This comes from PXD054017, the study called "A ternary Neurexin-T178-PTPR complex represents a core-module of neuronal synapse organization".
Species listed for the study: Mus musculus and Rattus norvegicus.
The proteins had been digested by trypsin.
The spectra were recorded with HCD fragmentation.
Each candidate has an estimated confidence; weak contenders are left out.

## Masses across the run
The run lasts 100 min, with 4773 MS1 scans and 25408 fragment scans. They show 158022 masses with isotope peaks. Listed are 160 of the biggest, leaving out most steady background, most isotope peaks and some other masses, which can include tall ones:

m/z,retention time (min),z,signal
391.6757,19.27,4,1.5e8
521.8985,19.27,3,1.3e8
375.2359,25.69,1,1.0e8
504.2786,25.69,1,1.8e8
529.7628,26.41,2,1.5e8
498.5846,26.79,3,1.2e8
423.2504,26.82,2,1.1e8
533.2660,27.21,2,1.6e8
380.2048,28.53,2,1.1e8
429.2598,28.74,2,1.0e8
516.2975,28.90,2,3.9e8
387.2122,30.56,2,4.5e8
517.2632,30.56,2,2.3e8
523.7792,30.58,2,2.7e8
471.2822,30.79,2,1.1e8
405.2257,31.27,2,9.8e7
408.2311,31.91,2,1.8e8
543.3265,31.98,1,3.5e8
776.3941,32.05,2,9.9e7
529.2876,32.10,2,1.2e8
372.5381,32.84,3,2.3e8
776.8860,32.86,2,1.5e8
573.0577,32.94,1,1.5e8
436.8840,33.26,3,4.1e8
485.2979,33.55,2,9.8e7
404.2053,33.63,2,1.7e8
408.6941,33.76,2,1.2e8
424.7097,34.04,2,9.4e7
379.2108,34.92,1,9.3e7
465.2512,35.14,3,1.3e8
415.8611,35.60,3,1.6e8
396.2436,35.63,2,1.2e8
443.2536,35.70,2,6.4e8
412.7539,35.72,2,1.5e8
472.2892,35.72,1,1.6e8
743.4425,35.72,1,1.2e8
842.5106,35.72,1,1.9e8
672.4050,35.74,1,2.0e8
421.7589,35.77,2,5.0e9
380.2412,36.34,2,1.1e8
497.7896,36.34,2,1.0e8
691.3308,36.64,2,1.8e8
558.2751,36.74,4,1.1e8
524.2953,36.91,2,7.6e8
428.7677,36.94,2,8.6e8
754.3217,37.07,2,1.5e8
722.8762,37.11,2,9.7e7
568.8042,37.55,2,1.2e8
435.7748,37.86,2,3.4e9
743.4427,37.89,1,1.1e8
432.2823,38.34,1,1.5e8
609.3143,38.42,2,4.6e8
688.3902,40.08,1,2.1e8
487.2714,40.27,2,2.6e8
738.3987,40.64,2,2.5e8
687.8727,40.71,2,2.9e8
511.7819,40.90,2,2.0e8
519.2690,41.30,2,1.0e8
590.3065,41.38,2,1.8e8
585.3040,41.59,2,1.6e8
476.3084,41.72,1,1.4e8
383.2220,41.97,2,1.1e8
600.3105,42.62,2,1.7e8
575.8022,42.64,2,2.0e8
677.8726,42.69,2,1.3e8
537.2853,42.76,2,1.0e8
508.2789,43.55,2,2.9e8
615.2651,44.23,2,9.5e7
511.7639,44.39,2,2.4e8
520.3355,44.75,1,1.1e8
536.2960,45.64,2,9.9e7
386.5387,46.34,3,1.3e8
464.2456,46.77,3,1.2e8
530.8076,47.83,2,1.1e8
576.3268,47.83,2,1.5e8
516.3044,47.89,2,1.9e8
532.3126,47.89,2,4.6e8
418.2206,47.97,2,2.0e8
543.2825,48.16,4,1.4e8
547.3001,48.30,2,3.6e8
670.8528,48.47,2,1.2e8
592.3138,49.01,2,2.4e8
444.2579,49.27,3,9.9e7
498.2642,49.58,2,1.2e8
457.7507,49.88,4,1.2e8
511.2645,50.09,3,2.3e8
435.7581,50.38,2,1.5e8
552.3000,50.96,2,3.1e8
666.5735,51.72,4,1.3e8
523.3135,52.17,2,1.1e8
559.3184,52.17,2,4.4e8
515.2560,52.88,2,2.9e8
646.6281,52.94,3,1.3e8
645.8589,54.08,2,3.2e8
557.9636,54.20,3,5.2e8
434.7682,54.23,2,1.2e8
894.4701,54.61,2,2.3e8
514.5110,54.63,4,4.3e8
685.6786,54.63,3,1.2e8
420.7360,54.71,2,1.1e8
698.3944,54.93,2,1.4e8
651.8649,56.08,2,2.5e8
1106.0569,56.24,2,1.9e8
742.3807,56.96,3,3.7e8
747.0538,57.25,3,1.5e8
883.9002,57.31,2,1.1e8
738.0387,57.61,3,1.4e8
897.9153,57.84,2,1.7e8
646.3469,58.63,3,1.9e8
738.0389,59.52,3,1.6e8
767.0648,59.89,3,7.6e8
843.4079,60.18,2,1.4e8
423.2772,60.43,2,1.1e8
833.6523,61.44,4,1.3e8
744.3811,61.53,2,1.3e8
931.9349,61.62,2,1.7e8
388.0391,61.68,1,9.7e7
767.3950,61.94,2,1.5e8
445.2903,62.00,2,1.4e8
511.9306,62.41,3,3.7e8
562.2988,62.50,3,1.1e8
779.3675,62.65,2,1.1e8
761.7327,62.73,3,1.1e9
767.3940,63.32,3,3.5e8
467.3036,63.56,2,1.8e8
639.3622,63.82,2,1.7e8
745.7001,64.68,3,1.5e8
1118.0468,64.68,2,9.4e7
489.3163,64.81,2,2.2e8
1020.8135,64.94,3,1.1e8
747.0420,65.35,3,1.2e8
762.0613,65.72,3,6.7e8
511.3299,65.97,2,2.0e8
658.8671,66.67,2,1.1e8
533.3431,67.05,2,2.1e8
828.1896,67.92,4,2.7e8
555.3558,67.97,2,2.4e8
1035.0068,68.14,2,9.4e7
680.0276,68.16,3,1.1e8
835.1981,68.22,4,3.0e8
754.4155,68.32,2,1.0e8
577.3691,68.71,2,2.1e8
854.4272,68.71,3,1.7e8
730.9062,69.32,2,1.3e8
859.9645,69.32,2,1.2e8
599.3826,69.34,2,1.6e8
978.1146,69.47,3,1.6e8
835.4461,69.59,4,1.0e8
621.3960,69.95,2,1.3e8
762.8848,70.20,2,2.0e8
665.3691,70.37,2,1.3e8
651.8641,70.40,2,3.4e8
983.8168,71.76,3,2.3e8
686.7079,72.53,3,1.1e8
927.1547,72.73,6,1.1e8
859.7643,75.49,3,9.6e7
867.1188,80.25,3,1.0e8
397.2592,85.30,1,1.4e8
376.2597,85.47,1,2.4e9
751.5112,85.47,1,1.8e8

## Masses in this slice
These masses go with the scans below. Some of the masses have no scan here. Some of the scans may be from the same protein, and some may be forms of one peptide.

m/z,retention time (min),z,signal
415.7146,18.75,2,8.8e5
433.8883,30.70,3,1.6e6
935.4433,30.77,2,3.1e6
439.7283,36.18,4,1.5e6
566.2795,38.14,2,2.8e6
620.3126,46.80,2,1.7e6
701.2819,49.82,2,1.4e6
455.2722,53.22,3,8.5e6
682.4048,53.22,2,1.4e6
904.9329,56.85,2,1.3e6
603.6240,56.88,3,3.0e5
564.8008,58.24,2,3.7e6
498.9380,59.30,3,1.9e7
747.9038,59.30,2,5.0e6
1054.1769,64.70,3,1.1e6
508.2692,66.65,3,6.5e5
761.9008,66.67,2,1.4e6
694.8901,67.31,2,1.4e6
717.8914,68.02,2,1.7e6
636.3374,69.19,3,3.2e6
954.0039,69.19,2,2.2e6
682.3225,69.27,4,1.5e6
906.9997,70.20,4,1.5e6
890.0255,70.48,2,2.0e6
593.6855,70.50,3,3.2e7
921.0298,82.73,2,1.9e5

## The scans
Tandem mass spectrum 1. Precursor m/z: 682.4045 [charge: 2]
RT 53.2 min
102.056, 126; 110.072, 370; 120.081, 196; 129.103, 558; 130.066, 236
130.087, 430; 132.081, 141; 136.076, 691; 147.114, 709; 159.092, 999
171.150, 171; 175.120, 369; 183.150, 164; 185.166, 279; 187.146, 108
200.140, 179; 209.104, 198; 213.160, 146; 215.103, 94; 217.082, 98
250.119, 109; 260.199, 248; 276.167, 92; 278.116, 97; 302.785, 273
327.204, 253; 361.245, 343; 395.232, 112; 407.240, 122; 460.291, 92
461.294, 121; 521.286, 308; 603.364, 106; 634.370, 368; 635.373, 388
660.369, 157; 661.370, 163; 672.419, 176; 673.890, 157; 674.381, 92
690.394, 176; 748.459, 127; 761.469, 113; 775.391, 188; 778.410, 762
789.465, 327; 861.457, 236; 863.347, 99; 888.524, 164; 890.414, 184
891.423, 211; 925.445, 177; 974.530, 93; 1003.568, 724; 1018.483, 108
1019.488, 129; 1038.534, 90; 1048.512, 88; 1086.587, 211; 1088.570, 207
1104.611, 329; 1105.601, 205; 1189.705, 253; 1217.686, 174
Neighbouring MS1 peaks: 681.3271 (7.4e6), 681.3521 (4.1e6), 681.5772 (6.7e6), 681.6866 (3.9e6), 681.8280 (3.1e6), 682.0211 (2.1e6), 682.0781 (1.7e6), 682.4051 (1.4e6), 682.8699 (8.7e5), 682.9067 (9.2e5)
Candidate: RLGYISVVDTLK
Chance of being right: 99%
Other contenders: -
Source protein: Ankyrin-2 (Ank2, Q8C8R3, Mus musculus) (or a close relative)
Peak labels: 1003.568: b9, 147.114: y1, 136.076: imm. Y, 129.103: y1-H2O, 130.087: y1-NH3, 361.245: y3, 1104.611: b10, 789.465: b7, 1189.705: y11-H2O, 260.199: y2, 1086.587: b10-H2O, 690.394: b6, 1217.686: b11, 888.524: b8, 673.890: precursor-NH3^2, 761.469: a7, 395.232: b7^2, 603.364: b5
Looks chimeric with: HAVVNLINYQDDAELATR, charge 3, m/z 681.35; its peaks: 175.120: y1, 209.104: b2, 276.167: y2, 407.240: b4, 460.291: y4, 521.286: b5, 634.370: b6, 660.369: y6, 1018.483: y9

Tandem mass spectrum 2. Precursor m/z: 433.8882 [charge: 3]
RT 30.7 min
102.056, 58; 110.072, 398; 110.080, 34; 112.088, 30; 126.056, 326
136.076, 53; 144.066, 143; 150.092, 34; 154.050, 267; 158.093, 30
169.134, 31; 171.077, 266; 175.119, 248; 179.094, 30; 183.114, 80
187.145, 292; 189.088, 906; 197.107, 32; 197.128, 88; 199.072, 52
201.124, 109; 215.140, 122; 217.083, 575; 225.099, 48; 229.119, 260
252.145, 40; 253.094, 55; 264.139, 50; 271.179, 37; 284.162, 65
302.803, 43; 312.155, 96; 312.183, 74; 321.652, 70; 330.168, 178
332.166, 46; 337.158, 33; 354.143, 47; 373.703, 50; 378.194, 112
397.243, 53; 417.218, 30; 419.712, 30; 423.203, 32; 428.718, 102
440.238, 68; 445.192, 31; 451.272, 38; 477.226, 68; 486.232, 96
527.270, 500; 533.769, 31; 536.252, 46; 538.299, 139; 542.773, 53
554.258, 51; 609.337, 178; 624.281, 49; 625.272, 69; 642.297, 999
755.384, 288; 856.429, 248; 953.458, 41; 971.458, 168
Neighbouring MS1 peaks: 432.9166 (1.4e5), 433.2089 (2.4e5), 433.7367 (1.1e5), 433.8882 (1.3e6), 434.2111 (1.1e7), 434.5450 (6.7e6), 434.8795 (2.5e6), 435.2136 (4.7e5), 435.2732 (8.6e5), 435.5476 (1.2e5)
Candidate: (+27.99)-SHTLSHASYLR
Chance of being right: 55%
Other contenders: SHT(+27.99)LSHASYLR [10%]; S(+27.99)HTLSHASYLR [10%]; another sequence or form [25%]
Positional isomers that this scan does not fully resolve.
Source protein: Ankyrin-2 (Ank2, Q8C8R3, Mus musculus), if the peptide is right
Peak labels under the best match: 110.072: imm. H, 175.119: y1, 609.337: y5, 538.299: y4, 253.094: b2, 136.076: imm. Y, 554.258: b5, 373.703: y6^2, 225.099: a2, 354.143: b3, 536.252: b5-H2O, 451.272: y3, 271.179: y2-NH3, 337.158: b6-H2O^2, 112.088: imm. R-NH3, 417.218: y7^2, 158.093: y1-NH3

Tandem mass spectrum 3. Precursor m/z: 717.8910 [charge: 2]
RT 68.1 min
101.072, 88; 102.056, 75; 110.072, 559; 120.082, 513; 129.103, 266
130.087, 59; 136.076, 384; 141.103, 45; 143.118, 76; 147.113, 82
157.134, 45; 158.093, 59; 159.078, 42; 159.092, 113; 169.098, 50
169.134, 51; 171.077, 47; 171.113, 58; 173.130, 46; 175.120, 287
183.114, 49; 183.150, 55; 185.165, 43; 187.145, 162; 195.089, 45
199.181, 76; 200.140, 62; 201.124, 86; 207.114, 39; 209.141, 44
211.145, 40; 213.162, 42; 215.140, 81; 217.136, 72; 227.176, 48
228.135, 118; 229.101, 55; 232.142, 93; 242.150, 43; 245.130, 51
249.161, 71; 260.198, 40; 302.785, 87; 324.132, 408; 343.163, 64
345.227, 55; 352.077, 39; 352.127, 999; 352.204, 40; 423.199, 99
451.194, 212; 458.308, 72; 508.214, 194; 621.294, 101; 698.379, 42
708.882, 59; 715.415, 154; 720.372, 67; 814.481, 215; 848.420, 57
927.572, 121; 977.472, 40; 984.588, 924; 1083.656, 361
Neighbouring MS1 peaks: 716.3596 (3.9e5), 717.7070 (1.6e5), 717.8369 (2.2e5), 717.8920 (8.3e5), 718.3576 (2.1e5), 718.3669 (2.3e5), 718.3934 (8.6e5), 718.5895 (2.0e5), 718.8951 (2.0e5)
Candidate: (+27.99)-EGHVGLVQELLGR
Chance of being right: 85%
Other contenders: another sequence or form [15%]
Source protein: Ankyrin-2 (Ank2, Q8C8R3, Mus musculus)
Peak labels: 352.127: b3, 984.588: y9, 110.072: imm. H, 324.132: a3, 1083.656: y10, 175.120: y1, 814.481: y7, 451.194: b4, 508.214: b5, 715.415: y6, 927.572: y8, 228.135: int. VQ, 621.294: b6, 423.199: a4, 232.142: y2, 101.072: imm. Q, 199.181: int. LL-CO, 143.118: int. GL-CO, 102.056: imm. E, 458.308: y4, 720.372: b7, 200.140: int. VQ-CO, 708.882: precursor-H2O^2, 158.093: y1-NH3, 171.113: int. GL, 848.420: b8, 345.227: y3, 227.176: int. LL, 195.089: int. GH, 185.165: int. LV-CO, 213.162: int. LV, 698.379: y6-NH3, 977.472: b9

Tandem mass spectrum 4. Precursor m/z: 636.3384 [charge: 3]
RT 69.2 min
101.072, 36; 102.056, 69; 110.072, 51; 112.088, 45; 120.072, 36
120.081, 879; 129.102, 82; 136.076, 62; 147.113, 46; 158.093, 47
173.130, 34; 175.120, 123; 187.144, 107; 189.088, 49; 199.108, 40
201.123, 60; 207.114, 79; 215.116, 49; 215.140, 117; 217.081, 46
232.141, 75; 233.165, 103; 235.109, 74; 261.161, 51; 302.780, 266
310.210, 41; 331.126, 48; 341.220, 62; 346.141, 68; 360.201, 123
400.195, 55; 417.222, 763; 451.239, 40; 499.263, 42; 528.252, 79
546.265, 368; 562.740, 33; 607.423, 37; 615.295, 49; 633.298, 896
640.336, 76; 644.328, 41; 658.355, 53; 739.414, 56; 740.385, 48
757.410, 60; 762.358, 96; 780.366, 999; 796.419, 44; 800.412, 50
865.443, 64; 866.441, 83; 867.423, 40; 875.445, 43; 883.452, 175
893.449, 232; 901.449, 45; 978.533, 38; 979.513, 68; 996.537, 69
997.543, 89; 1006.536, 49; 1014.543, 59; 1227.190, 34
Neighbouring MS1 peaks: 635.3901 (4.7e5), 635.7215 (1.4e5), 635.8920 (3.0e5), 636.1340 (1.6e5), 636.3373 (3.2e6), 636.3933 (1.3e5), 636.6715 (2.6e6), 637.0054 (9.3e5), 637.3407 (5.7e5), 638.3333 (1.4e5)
Candidate: LTLNSEVGSLLFSEGGAGR
Chance of being right: 99%
Other contenders: -
Source protein: Neurexin-2 (Nrxn2, E9Q7X7, Mus musculus)
Peak labels: 780.366: y8, 633.298: y7, 120.081: imm. F, 417.222: y5, 546.265: y6, 893.449: y9, 883.452: b9-H2O, 175.120: y1, 360.201: y4, 215.140: b2, 187.144: a2, 233.165: int. LF-CO, 762.358: y8-H2O, 207.114: int. FS-CO, 528.252: y6-H2O, 640.336: b6-H2O, 232.141: y2, 235.109: int. FS, 102.056: imm. E, 996.537: b10-H2O, 757.410: b7, 201.123: int. SL, 1014.543: b10, 400.195: y5-NH3, 261.161: int. LF, 215.116: y2-NH3, 189.088: int. SE-CO, 1006.536: y10, 740.385: b7-NH3, 331.126: int. NSE, 158.093: y1-NH3, 217.081: int. SE, 112.088: imm. R-NH3, 796.419: b8-H2O, 875.445: y9-H2O, 310.210: b3-H2O, 173.130: int. SL-CO

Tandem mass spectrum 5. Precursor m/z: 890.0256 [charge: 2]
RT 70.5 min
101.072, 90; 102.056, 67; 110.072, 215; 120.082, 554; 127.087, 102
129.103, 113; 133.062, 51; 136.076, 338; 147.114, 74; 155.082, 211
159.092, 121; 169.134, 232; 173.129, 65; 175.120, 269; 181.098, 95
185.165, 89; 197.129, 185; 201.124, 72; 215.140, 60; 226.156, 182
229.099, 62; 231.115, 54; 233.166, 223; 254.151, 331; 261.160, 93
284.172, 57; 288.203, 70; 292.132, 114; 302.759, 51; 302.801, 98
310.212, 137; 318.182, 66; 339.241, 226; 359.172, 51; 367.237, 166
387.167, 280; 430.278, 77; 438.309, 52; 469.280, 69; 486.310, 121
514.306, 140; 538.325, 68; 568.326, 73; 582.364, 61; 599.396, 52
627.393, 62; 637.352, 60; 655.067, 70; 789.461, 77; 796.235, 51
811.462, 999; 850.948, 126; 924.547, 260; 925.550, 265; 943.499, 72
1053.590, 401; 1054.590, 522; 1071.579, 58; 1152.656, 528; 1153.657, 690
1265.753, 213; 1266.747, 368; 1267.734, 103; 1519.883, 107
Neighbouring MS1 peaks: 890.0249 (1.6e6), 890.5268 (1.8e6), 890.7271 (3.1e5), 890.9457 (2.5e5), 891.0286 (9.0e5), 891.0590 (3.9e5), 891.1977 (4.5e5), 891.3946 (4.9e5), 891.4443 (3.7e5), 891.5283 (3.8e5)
Candidate: FLGPVIVEIPHFAALR
Chance of being right: 99%
Other contenders: -
Source protein: Ankyrin-2 (Ank2, Q8C8R3, Mus musculus)
Peak labels: 811.462: y7, 1153.657: y10 iso1, 120.082: imm. F, 1152.656: y10, 1054.590: y9 iso1, 1053.590: y9, 254.151: int. GPV, 175.120: y1, 925.550: y8 iso1, 924.547: y8, 233.166: a2, 110.072: imm. H, 1265.753: y11, 367.237: int. LGPV, 514.306: b5, 310.212: int. PVI, 486.310: a5, 261.160: b2, 430.278: y4, 568.326: y10-NH3^2, 288.203: y2, 538.325: int. PVIVE, 102.056: imm. E, 318.182: b3, 627.393: b6, 637.352: int. PHFAAL, 599.396: a6

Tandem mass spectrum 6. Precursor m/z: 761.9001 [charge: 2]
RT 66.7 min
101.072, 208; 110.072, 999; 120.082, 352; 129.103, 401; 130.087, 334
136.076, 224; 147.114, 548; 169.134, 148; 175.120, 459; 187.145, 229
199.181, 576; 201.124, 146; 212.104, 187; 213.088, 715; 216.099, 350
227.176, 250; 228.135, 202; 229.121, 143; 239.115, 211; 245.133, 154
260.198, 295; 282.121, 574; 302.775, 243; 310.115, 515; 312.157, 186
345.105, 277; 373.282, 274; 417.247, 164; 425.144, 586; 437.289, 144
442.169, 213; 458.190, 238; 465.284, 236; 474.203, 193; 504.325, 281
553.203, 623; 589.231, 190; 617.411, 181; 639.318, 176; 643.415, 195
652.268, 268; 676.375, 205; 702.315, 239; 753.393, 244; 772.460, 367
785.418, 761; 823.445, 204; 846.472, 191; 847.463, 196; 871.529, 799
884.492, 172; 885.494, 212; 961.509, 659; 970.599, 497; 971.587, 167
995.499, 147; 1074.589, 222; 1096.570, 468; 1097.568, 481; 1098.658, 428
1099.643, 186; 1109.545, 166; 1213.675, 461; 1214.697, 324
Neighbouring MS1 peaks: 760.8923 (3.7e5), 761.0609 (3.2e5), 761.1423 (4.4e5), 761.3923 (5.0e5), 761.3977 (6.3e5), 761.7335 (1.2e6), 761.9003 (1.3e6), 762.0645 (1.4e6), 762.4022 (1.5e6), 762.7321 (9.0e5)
Candidate: (+27.99)-SGHDQVVELLLER
Chance of being right: 85%
Other contenders: another sequence or form [15%]
Source protein: Ankyrin-2 (Ank2, Q8C8R3, Mus musculus)
Peak labels: 110.072: imm. H, 871.529: y7, 553.203: b5, 425.144: b4, 282.121: a3, 310.115: b3, 970.599: y8, 1213.675: y10, 175.120: y1, 1098.658: y9, 772.460: y6, 652.268: b6, 753.393: precursor-NH3^2, 101.072: imm. Q, 643.415: y5, 417.247: y3

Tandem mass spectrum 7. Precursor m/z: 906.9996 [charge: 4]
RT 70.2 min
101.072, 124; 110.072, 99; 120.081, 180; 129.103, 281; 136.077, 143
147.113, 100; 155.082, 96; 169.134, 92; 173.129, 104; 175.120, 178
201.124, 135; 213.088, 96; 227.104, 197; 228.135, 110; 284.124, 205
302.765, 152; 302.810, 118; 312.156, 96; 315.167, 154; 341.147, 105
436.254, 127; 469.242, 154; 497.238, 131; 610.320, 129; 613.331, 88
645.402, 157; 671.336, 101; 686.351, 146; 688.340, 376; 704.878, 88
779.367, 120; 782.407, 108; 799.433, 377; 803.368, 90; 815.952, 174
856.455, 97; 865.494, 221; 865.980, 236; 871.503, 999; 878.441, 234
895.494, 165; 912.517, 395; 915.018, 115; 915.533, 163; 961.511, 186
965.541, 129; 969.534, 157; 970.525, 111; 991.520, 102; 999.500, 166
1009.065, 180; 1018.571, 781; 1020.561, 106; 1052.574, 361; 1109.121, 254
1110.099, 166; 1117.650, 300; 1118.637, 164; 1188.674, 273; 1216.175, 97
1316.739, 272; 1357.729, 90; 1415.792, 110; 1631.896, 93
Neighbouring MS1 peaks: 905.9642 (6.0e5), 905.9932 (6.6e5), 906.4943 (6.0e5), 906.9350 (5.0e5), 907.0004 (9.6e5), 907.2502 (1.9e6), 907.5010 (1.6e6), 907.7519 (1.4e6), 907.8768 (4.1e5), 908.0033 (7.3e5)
Candidate: IKQDSNLIGPEGGVLSSTVVSQVQAVFPEGALTKR
Chance of being right: 99%
Other contenders: -
Source protein: Ankyrin-2 (Ank2, Q8C8R3, Mus musculus)
Peak labels: 871.503: y8, 1018.571: y9, 912.517: b8, 799.433: b7, 1052.574: y20^2, 1117.650: y10, 1188.674: y11, 1316.739: y12, 1109.121: y21^2, 865.494: y16^2, 284.124: int. GPE, 227.104: int. PE, 1009.065: y19^2, 120.081: imm. F, 175.120: y1, 815.952: y15^2, 895.494: b8-NH3, 645.402: y6, 969.534: b9, 315.167: int. SNL, 686.351: b6, 201.124: int. LS, 965.541: y18^2, 436.254: y8^2, 101.072: imm. Q, 915.018: y17^2, 228.135: int. NL, 1415.792: y13, 782.407: b7-NH3, 341.147: int. GPEG, 173.129: int. LS-CO, 155.082: int. GP, 704.878: b14^2

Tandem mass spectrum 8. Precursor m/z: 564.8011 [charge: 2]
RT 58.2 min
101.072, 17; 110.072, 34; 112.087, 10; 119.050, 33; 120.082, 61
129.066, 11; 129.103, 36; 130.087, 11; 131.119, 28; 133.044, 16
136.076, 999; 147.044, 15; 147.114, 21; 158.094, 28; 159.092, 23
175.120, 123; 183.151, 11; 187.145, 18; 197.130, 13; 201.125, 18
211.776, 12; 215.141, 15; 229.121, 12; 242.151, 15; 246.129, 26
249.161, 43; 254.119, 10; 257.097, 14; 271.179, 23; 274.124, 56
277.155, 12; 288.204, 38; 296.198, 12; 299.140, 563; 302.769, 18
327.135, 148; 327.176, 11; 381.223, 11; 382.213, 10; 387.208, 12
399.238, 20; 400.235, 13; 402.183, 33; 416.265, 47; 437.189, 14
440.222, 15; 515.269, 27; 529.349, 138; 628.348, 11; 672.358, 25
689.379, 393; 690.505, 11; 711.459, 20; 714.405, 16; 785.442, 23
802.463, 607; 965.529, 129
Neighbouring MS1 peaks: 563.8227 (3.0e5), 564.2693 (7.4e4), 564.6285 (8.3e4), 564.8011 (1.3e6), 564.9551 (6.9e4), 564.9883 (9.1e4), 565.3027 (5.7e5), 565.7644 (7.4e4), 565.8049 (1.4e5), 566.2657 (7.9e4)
Candidate: YYLC(+57.02)LQLR
Chance of being right: 99%
Other contenders: -
Source protein: Band 4.1-like protein 1 (Epb41l1, Q9Z2H5, Mus musculus) (or a close relative)
Peak labels: 136.076: imm. Y, 802.463: y6, 299.140: a2, 689.379: y5, 327.135: b2, 529.349: y4, 965.529: y7, 175.120: y1, 274.124: int. LC(+57.02), 416.265: y3, 249.161: int. YL-CO, 288.204: y2, 402.183: int. C(+57.02)LQ, 158.094: y1-NH3, 515.269: int. LC(+57.02)LQ, 246.129: int. LC(+57.02)-CO, 672.358: y5-NH3, 271.179: y2-NH3, 785.442: y6-NH3, 399.238: y3-NH3, 101.072: imm. Q, 133.044: imm. C(cam), 242.151: int. LQ, 440.222: b3, 437.189: int. YLC(+57.02), 277.155: int. YL, 387.208: int. LC(+57.02)L, 112.087: imm. R-NH3

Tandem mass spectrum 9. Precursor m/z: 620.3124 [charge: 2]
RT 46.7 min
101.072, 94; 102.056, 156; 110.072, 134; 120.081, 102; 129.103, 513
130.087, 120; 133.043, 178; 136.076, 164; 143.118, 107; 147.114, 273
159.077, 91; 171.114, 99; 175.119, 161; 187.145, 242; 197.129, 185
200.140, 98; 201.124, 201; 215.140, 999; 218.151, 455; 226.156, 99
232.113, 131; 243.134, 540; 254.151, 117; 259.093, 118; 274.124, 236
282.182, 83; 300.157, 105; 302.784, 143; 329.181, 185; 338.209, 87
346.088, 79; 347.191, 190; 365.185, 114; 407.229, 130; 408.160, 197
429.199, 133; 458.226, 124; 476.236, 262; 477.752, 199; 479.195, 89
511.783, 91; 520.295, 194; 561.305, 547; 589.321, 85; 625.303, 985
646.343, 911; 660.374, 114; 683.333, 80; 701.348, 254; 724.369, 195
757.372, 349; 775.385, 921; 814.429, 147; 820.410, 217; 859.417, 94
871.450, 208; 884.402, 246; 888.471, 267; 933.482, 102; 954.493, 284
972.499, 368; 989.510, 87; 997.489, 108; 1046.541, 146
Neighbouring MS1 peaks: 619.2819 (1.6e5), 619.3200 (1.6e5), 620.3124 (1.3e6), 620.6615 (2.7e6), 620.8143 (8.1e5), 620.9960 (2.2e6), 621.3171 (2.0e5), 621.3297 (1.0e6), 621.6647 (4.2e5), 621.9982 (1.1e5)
Candidate: EIIC(+57.02)VPYM(+15.99)AK
Chance of being right: 50%
Other contenders: ELIC(+57.02)VPYM(+15.99)AK [50%]
Leucine and isoleucine cannot be told apart here.
Source protein: Ankyrin-2 (Ank2, Q8C8R3, Mus musculus) (or a close relative)
Peak labels under the best match: 215.140: a2, 625.303: y5, 561.305: y5-CH4SO, 243.134: b2, 129.103: y1-H2O, 218.151: y2, 147.114: y1, 884.402: y7, 820.410: y7-CH4SO, 201.124: y2-NH3, 408.160: int. PYM(+15.99), 724.369: y6, 133.043: imm. C(cam), 136.076: imm. Y, 102.056: a1, 130.087: y1-NH3, 365.185: y3, 660.374: y6-CH4SO, 997.489: y8, 933.482: y8-CH4SO, 200.140: y2-H2O, 479.195: int. PYM(+15.99)A, 338.209: b3-H2O
Looks chimeric with: KKVDDDLGTIEGLEEAK, charge 3, m/z 620.66; its peaks: 347.191: y3, 476.236: y4, 589.321: y5, 646.343: y6, 701.348: b6, 775.385: y7, 814.429: b7, 871.450: b8, 888.471: y8, 972.499: b9, 1046.541: y10

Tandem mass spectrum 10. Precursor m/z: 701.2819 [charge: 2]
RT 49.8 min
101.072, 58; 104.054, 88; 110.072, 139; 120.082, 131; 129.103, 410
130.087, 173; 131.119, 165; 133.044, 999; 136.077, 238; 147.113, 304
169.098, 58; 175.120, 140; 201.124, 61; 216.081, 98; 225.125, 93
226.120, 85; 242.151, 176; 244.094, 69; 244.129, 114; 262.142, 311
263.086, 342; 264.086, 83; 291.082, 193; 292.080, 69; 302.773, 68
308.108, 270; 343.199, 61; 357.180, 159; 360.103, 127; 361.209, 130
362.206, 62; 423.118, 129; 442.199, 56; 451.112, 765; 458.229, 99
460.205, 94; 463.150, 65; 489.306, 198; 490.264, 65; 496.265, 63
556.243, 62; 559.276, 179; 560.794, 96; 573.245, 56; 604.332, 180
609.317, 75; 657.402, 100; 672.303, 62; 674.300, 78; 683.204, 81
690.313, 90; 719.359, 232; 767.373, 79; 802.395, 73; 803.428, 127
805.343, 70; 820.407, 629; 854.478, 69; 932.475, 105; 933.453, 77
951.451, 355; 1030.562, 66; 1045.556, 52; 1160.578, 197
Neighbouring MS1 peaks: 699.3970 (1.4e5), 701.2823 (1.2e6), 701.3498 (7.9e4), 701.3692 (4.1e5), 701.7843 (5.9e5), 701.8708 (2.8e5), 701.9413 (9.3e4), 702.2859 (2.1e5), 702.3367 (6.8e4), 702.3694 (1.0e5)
Candidate: C(+39.99)FC(+57.02)MTDDKVDK
Chance of being right: 75%
Other contenders: another sequence or form [25%]
Source protein: Ankyrin-2 (Ank2, Q8C8R3, Mus musculus), if the peptide is right
Peak labels: 133.044: imm. C(cam), 451.112: b3, 820.407: y7, 129.103: y1-H2O, 951.451: y8, 263.086: a2, 262.142: y2, 147.113: y1, 308.108: int. FC(+57.02), 719.359: y6, 489.306: y4, 291.082: b2, 604.332: y5, 130.087: y1-NH3, 120.082: imm. F, 361.209: y3, 423.118: a3, 244.129: y2-H2O, 458.229: int. DDKV, 460.205: int. TDDK, 104.054: imm. M, 264.086: int. C(+57.02)M-CO, 683.204: b5, 802.395: y7-H2O, 292.080: int. C(+57.02)M, 463.150: int. MTDD, 556.243: y9^2, 343.199: y3-H2O

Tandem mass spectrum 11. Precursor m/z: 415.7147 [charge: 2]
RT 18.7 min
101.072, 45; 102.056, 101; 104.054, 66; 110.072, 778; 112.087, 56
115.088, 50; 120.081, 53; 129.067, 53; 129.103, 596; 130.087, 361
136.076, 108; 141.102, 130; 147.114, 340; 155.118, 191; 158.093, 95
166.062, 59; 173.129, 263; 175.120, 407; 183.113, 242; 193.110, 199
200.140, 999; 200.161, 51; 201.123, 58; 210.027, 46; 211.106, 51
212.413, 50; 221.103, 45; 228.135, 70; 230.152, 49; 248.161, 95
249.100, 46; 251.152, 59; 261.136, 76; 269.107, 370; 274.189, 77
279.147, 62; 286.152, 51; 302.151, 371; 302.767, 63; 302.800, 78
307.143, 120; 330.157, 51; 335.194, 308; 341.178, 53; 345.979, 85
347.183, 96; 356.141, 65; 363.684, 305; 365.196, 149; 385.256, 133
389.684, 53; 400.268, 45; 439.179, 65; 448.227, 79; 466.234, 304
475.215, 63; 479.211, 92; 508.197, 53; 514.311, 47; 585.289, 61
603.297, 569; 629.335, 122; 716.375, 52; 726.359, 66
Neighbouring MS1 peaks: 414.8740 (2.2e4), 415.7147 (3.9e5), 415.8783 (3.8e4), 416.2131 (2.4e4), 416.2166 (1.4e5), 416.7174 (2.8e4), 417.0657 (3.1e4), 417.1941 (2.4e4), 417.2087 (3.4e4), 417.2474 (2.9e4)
Candidate: NIHMSTK
Chance of being right: 99%
Other contenders: -
Source protein: Ankyrin-2 (Ank2, Q8C8R3, Mus musculus)
Peak labels: 200.140: a2, 110.072: imm. H, 129.103: y1-H2O, 603.297: y5, 302.151: y5^2, 269.107: int. HM, 130.087: y1-NH3, 147.114: y1, 335.194: y3, 466.234: y4, 365.196: b3, 347.183: b3-H2O, 248.161: y2, 479.211: b4-NH3, 448.227: y4-H2O, 228.135: b2, 104.054: imm. M, 356.141: int. HMS, 585.289: y5-H2O, 251.152: int. IH, 716.375: y6, 211.106: b2-NH3, 230.152: y2-H2O

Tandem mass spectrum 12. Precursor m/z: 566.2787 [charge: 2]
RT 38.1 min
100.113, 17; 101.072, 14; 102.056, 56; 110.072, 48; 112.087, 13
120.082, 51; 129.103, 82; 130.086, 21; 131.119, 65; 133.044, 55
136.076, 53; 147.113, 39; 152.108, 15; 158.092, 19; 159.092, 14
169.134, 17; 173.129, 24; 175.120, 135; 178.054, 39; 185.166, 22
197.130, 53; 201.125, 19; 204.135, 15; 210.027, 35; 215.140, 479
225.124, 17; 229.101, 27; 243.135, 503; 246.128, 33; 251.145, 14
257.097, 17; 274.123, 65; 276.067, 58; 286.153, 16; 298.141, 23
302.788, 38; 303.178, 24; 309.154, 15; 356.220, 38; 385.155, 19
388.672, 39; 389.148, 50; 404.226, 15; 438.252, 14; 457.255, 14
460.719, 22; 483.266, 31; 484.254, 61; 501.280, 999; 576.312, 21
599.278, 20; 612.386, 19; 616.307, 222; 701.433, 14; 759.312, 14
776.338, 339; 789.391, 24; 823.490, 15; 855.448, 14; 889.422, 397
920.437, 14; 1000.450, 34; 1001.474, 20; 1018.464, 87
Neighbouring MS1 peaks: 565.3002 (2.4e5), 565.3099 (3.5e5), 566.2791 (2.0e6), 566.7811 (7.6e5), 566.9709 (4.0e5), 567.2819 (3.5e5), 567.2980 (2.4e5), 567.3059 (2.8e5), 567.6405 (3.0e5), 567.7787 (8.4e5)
Candidate: LELC(+57.02)DPTQR
Chance of being right: 99%
Other contenders: -
Source protein: Solute carrier family 22 member 17 (Slc22a17, Q9D9E0, Mus musculus)
Peak labels: 501.280: y4, 243.135: b2, 215.140: a2, 889.422: y7, 776.338: y6, 616.307: y5, 175.120: y1, 1018.464: y8, 274.123: int. LC(+57.02), 484.254: y4-NH3, 276.067: int. C(+57.02)D, 102.056: imm. E, 133.044: imm. C(cam), 389.148: int. LC(+57.02)D, 388.672: y6^2, 356.220: b3, 1000.450: y8-H2O, 246.128: int. LC(+57.02)-CO, 483.266: y4-H2O, 303.178: y2, 599.278: y5-NH3, 158.092: y1-NH3, 225.124: b2-H2O, 286.153: y2-NH3, 404.226: y3, 759.312: y6-NH3, 101.072: imm. Q, 251.145: y4^2, 112.087: imm. R-NH3

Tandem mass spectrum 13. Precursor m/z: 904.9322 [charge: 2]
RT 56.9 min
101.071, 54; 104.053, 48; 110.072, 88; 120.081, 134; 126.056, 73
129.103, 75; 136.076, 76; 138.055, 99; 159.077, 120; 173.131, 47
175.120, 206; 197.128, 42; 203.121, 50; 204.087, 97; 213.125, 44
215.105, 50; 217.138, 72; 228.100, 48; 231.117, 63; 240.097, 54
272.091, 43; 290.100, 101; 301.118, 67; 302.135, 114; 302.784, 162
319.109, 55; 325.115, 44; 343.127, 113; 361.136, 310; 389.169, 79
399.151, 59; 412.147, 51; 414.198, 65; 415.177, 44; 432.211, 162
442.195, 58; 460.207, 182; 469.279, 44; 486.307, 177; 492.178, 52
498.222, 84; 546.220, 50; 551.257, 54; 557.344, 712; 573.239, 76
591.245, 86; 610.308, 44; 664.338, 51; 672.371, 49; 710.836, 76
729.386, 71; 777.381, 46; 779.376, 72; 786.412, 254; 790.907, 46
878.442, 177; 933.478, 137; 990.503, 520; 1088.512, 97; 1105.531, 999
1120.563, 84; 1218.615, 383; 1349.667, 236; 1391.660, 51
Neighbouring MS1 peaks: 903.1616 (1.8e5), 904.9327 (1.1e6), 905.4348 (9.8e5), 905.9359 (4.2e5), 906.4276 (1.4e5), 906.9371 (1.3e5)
Candidate: ASSDVMLN(+0.98)GFGGDAPTLR
Chance of being right: 99%
Other contenders: -
Source protein: Ankyrin-2 (Ank2, Q8C8R3, Mus musculus)
Peak labels: 1105.531: y11, 557.344: y5, 990.503: y10, 1218.615: y12, 361.136: b4, 786.412: y8, 1349.667: y13, 175.120: y1, 460.207: b5, 486.307: y4, 432.211: a5, 933.478: y9, 120.081: imm. F, 159.077: b2, 302.135: int. SDV, 343.127: b4-H2O, 290.100: int. SSD, 1088.512: y11-NH3, 591.245: b6, 389.169: int. SSDV, 573.239: b6-H2O, 729.386: y7, 301.118: int. GGDA, 231.117: int. VM, 442.195: b5-H2O, 215.105: int. DV, 203.121: int. VM-CO, 672.371: y6, 104.053: imm. M, 228.100: b3-H2O, 469.279: y4-NH3, 272.091: int. SSD-H2O

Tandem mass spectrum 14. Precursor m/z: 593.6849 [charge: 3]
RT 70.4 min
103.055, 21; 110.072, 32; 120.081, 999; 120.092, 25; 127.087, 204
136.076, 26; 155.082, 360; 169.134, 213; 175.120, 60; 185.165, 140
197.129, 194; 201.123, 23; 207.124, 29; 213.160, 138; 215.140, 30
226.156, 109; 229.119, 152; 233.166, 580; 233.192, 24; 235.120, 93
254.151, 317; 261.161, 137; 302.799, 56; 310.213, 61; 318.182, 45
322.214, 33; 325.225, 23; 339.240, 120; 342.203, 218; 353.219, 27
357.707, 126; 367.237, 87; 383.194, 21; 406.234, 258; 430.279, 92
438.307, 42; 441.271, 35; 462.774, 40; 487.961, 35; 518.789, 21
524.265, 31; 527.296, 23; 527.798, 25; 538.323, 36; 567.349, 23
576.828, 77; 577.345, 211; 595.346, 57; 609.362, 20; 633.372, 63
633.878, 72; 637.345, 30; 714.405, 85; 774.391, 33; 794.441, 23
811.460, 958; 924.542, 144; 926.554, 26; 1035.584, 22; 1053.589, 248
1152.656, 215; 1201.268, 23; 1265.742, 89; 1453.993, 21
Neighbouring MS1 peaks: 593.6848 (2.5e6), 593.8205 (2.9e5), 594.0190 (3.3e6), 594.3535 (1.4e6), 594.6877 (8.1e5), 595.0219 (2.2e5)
The same neutral mass as scan 5, at another charge and at about the same time. Shared peaks include that scan's b3, y1, y4, y7, y8, y9, y10 and y11.
Candidate: FLGPVIVEIPHFAALR
Chance of being right: 99%
Other contenders: -
Source protein: Ankyrin-2 (Ank2, Q8C8R3, Mus musculus)
Peak labels: 120.081: imm. F, 811.460: y7, 233.166: a2, 155.082: int. GP, 254.151: int. GPV, 406.234: y7^2, 1053.589: y9, 342.203: int. IVE, 1152.656: y10, 169.134: int. PV-CO, 577.345: y5, 127.087: int. GP-CO, 197.129: int. PV, 229.119: int. VE, 924.542: y8, 185.165: int. VI-CO, 213.160: int. VI, 261.161: b2, 357.707: y6^2, 235.120: int. PH, 430.279: y4, 1265.742: y11, 367.237: int. LGPV, 714.405: y6, 576.828: y10^2, 633.878: y11^2 iso1, 633.372: y11^2, 310.213: int. PVI, 175.120: y1, 318.182: b3, 462.774: y8^2, 538.323: int. PVIVE, 441.271: int. VIVE, 487.961: y13^3, 110.072: imm. H, 524.265: int. PHFAA, 637.345: int. PHFAAL, 207.124: int. PH-CO, 527.798: y9^2 iso1, 794.441: y7-NH3, 527.296: y9^2, 201.123: int. VE-CO, 1035.584: y9-H2O, 518.789: y9-NH3^2

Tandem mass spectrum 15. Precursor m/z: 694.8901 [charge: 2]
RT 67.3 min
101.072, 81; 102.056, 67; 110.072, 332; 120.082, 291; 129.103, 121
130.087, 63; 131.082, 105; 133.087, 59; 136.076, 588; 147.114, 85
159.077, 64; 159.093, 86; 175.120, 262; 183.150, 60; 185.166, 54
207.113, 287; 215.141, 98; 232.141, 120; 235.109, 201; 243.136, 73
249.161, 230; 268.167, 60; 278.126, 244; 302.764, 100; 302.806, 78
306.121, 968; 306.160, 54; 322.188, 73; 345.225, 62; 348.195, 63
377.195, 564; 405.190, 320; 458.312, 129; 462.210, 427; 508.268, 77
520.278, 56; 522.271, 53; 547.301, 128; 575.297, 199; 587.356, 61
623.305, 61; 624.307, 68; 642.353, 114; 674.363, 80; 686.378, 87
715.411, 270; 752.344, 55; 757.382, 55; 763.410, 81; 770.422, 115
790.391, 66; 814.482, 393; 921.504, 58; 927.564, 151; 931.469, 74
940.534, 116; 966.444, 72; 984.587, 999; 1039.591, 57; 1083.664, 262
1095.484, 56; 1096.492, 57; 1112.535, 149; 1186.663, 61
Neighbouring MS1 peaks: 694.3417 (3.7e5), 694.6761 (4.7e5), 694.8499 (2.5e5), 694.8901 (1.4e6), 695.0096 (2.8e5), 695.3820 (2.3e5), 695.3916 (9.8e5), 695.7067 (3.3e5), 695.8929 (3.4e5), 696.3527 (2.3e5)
Relative to scan 3, the neutral mass is about 46.00 Da lighter. Shared peaks include scan 3's y2, y3, y4, y6, y7, y8, y9 and y10. Moved by the same mass: that scan's b3 to 306.121, b4 to 405.190, b5 to 462.210, b6 to 575.297, b7 to 674.363.
Candidate: (-18.01)-EGHVGLVQELLGR
Chance of being right: 75%
Other contenders: another sequence or form [25%]
Source protein: Ankyrin-2 (Ank2, Q8C8R3, Mus musculus), if the peptide is right
Peak labels: 984.587: y9, 306.121: b3, 377.195: a4, 462.210: b5, 814.482: y7, 110.072: imm. H, 405.190: b4, 715.411: y6, 175.120: y1, 1083.664: y10, 278.126: a3, 575.297: b6, 927.564: y8, 458.312: y4, 547.301: a6, 232.141: y2, 215.141: int. EL-CO, 686.378: precursor-NH3^2, 101.072: imm. Q, 674.363: b7, 931.469: b9, 243.136: int. EL, 102.056: imm. E, 345.225: y3, 587.356: y5

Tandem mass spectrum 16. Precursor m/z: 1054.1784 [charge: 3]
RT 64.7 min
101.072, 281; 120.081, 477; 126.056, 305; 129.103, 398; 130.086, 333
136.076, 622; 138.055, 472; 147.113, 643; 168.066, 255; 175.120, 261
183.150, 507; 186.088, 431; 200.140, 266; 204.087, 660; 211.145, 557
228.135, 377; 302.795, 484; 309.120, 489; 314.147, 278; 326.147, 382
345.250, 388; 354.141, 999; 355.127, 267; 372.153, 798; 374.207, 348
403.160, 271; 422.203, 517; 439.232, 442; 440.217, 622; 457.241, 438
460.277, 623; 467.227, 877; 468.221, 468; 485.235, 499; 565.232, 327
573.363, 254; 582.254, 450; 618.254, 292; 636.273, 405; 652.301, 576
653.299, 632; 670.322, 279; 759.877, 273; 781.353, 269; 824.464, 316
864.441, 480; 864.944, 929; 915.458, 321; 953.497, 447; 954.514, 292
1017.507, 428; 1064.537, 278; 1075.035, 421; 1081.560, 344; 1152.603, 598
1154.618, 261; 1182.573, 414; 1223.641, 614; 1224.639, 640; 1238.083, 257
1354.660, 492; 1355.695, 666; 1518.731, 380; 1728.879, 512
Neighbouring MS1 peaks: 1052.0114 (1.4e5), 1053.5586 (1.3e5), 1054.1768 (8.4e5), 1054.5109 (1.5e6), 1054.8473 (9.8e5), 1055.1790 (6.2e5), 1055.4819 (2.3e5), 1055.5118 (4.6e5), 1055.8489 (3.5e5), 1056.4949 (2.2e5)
Candidate: none found

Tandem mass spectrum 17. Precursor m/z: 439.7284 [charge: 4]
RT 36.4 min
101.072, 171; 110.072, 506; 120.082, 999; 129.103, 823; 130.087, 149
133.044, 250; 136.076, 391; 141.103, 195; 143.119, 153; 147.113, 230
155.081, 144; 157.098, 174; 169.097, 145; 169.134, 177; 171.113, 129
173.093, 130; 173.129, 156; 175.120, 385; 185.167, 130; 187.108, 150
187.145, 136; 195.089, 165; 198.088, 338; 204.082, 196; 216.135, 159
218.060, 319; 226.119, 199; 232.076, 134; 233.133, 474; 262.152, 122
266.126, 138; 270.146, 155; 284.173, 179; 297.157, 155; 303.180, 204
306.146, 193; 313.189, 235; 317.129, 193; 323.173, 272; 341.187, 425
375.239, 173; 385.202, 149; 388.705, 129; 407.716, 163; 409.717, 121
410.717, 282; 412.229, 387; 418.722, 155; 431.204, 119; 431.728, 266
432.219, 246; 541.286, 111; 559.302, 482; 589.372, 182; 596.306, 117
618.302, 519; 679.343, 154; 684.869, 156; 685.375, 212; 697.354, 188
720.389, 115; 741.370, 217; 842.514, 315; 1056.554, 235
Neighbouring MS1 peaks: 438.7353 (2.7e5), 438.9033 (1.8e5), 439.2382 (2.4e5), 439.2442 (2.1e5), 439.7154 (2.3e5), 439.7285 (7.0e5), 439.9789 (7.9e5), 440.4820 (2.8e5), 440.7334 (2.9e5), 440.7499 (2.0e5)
Candidate: VGC(+57.02)APSKGPETLFAGHK
Chance of being right: 99%
Other contenders: -
Source protein: Neurexin-2 (Nrxn2, E9Q7X7, Mus musculus)
Peak labels: 120.082: imm. F, 129.103: a2, 110.072: imm. H, 559.302: y5, 412.229: y4, 133.044: imm. C(cam), 313.189: int. PSK, 1056.554: y10, 147.113: y1, 685.375: y13^2 iso1, 317.129: b3, 284.173: y2, 157.098: b2, 684.869: y13^2, 187.108: y5^3, 130.087: y1-NH3, 266.126: int. AGH, 596.306: int. PSKGPE, 720.389: y14^2

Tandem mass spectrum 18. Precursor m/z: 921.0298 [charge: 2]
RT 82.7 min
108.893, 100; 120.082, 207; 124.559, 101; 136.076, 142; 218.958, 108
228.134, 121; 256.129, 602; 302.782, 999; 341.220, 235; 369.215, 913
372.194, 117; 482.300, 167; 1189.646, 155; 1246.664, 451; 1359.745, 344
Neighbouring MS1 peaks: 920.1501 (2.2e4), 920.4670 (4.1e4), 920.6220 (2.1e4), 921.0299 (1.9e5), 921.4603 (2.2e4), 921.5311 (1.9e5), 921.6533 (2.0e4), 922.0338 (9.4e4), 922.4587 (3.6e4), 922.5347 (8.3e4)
Candidate: (+27.99)-NLLILGFTNFIAHAIR
Chance of being right: 35%
Other contenders: another sequence or form [65%]
Source protein: Solute carrier family 22 member 17 (Slc22a17, Q9D9E0, Mus musculus), if the peptide is right
Peak labels: 369.215: b3, 256.129: b2, 1246.664: y11, 1359.745: y12, 341.220: a3, 120.082: imm. F, 482.300: b4, 1189.646: y10, 228.134: a2

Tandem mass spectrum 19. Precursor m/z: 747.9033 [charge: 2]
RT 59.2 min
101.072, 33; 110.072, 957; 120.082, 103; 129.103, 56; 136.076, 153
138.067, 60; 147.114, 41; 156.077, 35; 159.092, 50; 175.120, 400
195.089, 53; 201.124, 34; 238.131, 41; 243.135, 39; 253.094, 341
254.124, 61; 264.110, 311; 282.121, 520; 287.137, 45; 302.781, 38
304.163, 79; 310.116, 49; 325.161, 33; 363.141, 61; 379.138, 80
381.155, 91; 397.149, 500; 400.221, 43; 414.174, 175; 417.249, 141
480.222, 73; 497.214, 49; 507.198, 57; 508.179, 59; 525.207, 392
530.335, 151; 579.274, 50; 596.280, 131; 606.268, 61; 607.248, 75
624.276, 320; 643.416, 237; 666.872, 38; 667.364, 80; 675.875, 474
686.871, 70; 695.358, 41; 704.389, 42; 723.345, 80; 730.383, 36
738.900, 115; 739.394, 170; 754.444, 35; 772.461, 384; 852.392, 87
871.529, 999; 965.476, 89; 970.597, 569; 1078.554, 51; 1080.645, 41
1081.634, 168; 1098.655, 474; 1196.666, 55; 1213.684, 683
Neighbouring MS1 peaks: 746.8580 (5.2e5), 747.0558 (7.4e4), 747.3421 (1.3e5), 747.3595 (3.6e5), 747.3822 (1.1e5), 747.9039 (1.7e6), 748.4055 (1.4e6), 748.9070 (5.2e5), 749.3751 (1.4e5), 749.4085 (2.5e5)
Compared with scan 6, this peptide measures about 27.99 Da lighter. Recurring here: that scan's y1, y3, y5, y6, y7, y8, y9 and y10. Moved by the same mass: scan 6's b3 to 282.121, b4 to 397.149, b5 to 525.207, b6 to 624.276.
Candidate: SGHDQVVELLLER
Chance of being right: 99%
Other contenders: -
Source protein: Ankyrin-2 (Ank2, Q8C8R3, Mus musculus)
Peak labels: 871.529: y7, 110.072: imm. H, 1213.684: y10, 970.597: y8, 282.121: b3, 397.149: b4, 675.875: y11^2, 1098.655: y9, 175.120: y1, 525.207: b5, 772.461: y6, 253.094: int. HD, 624.276: b6, 264.110: b3-H2O, 643.416: y5, 739.394: precursor-NH3^2, 1081.634: y9-NH3, 530.335: y4, 417.249: y3, 596.280: a6, 738.900: precursor-H2O^2, 381.155: int. HDQ, 965.476: b9, 852.392: b8, 667.364: y11-NH3^2, 379.138: b4-H2O, 723.345: b7, 304.163: y2, 607.248: b6-NH3, 480.222: int. HDQV, 254.124: a3, 606.268: b6-H2O, 508.179: b5-NH3, 507.198: b5-H2O, 1196.666: y10-NH3, 195.089: int. GH, 1078.554: b10, 310.116: int. GHD, 497.214: a5, 287.137: y2-NH3, 400.221: y3-NH3, 704.389: y12^2, 1080.645: y9-H2O, 243.135: int. EL, 666.872: y11-H2O^2, 754.444: y6-H2O, 101.072: imm. Q

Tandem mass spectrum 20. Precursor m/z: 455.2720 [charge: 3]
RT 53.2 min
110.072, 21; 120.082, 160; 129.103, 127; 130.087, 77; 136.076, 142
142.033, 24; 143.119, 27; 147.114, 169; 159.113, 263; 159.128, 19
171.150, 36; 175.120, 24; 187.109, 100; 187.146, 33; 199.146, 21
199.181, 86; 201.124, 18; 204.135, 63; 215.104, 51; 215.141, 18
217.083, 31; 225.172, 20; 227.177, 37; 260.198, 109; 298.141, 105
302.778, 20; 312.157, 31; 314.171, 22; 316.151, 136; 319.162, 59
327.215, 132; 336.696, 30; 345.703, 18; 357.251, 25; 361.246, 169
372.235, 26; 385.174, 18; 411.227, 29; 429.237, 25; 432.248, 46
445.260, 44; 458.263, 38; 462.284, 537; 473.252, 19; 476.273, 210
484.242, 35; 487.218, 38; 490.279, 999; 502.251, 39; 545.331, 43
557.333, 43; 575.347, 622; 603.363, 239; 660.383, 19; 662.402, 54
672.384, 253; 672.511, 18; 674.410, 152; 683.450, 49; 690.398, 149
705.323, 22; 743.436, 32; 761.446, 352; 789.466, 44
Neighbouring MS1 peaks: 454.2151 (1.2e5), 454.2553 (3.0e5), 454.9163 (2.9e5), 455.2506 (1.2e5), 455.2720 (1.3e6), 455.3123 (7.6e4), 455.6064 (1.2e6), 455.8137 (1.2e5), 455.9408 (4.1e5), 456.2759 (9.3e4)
Same neutral mass as scan 1, in a different charge state and at about the same time. Shared peaks include scan 1's b5, b6, b7, y1, y2 and y3.
Candidate: RLGYISVVDTLK
Chance of being right: 99%
Other contenders: -
Source protein: Ankyrin-2 (Ank2, Q8C8R3, Mus musculus) (or a close relative)
Peak labels: 490.279: b4, 575.347: y5, 462.284: a4, 761.446: y7, 159.113: int. SV-CO, 672.384: b6-H2O, 603.363: b5, 476.273: y4, 147.114: y1, 361.246: y3, 674.410: y6, 690.398: b6, 136.076: imm. Y, 316.151: int. VDT, 327.215: b3, 129.103: y1-H2O, 260.198: y2, 298.141: int. VDT-H2O, 187.109: int. SV, 130.087: y1-NH3, 662.402: a6, 215.104: int. VD, 789.466: b7, 557.333: y5-H2O, 458.263: y4-H2O, 171.150: int. VV-CO, 187.146: int. TL-CO, 743.436: y7-H2O, 217.083: int. DT, 336.696: b6-H2O^2, 429.237: int. VDTL, 314.171: int. VVD, 199.146: int. VV, 473.252: b4-NH3, 201.124: int. IS, 345.703: b6^2, 215.141: int. TL

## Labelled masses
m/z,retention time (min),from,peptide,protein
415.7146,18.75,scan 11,NIHMSTK,Ank2
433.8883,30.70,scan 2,(+27.99)-SHTLSHASYLR (uncertain),"Ank2, if the peptide is right"
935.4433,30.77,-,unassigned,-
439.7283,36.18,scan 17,VGC(+57.02)APSKGPETLFAGHK,Nrxn2
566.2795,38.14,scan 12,LELC(+57.02)DPTQR,Slc22a17
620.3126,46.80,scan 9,EIIC(+57.02)VPYM(+15.99)AK (I or L uncertain),Ank2 (or a close relative)
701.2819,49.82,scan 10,C(+39.99)FC(+57.02)MTDDKVDK (uncertain),"Ank2, if the peptide is right"
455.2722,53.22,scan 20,RLGYISVVDTLK,Ank2 (or a close relative)
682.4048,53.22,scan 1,RLGYISVVDTLK,Ank2 (or a close relative)
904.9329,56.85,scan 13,ASSDVMLN(+0.98)GFGGDAPTLR,Ank2
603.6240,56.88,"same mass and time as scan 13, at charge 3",ASSDVMLN(+0.98)GFGGDAPTLR,Ank2
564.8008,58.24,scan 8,YYLC(+57.02)LQLR,Epb41l1 (or a close relative)
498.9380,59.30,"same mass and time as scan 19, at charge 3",SGHDQVVELLLER,Ank2
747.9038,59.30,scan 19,SGHDQVVELLLER,Ank2
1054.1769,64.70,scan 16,unassigned,-
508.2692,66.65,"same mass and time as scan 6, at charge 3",(+27.99)-SGHDQVVELLLER,Ank2
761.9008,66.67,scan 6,(+27.99)-SGHDQVVELLLER,Ank2
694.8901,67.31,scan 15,(-18.01)-EGHVGLVQELLGR (uncertain),"Ank2, if the peptide is right"
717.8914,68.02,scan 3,(+27.99)-EGHVGLVQELLGR,Ank2
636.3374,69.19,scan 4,LTLNSEVGSLLFSEGGAGR,Nrxn2
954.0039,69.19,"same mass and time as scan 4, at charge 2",LTLNSEVGSLLFSEGGAGR,Nrxn2
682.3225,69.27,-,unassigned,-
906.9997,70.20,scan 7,IKQDSNLIGPEGGVLSSTVVSQVQAVFPEGALTKR,Ank2
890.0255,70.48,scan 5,FLGPVIVEIPHFAALR,Ank2
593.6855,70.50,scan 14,FLGPVIVEIPHFAALR,Ank2
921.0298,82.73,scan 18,(+27.99)-NLLILGFTNFIAHAIR (only a guess),"Slc22a17, if the peptide is right"

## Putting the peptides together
- Scans 1, 3, 5, 6, 7, 9, 11, 13, 14, 19 and 20: 8 peptides of Ankyrin-2 (Ank2, Q8C8R3, Mus musculus). These scans cover residues 74-86, 309-321, 687-693, 803-814, 1040-1055, 1124-1158, 1209-1226 and 1287-1296 of its 3898 residues. 2 of the peptides could also come from a close relative. Scans 2, 10 and 15 may belong here too.
- Scans 4 and 17: 2 peptides of Neurexin-2 (Nrxn2, E9Q7X7, Mus musculus). These scans cover residues 254-272 and 801-817 of its 1710 residues.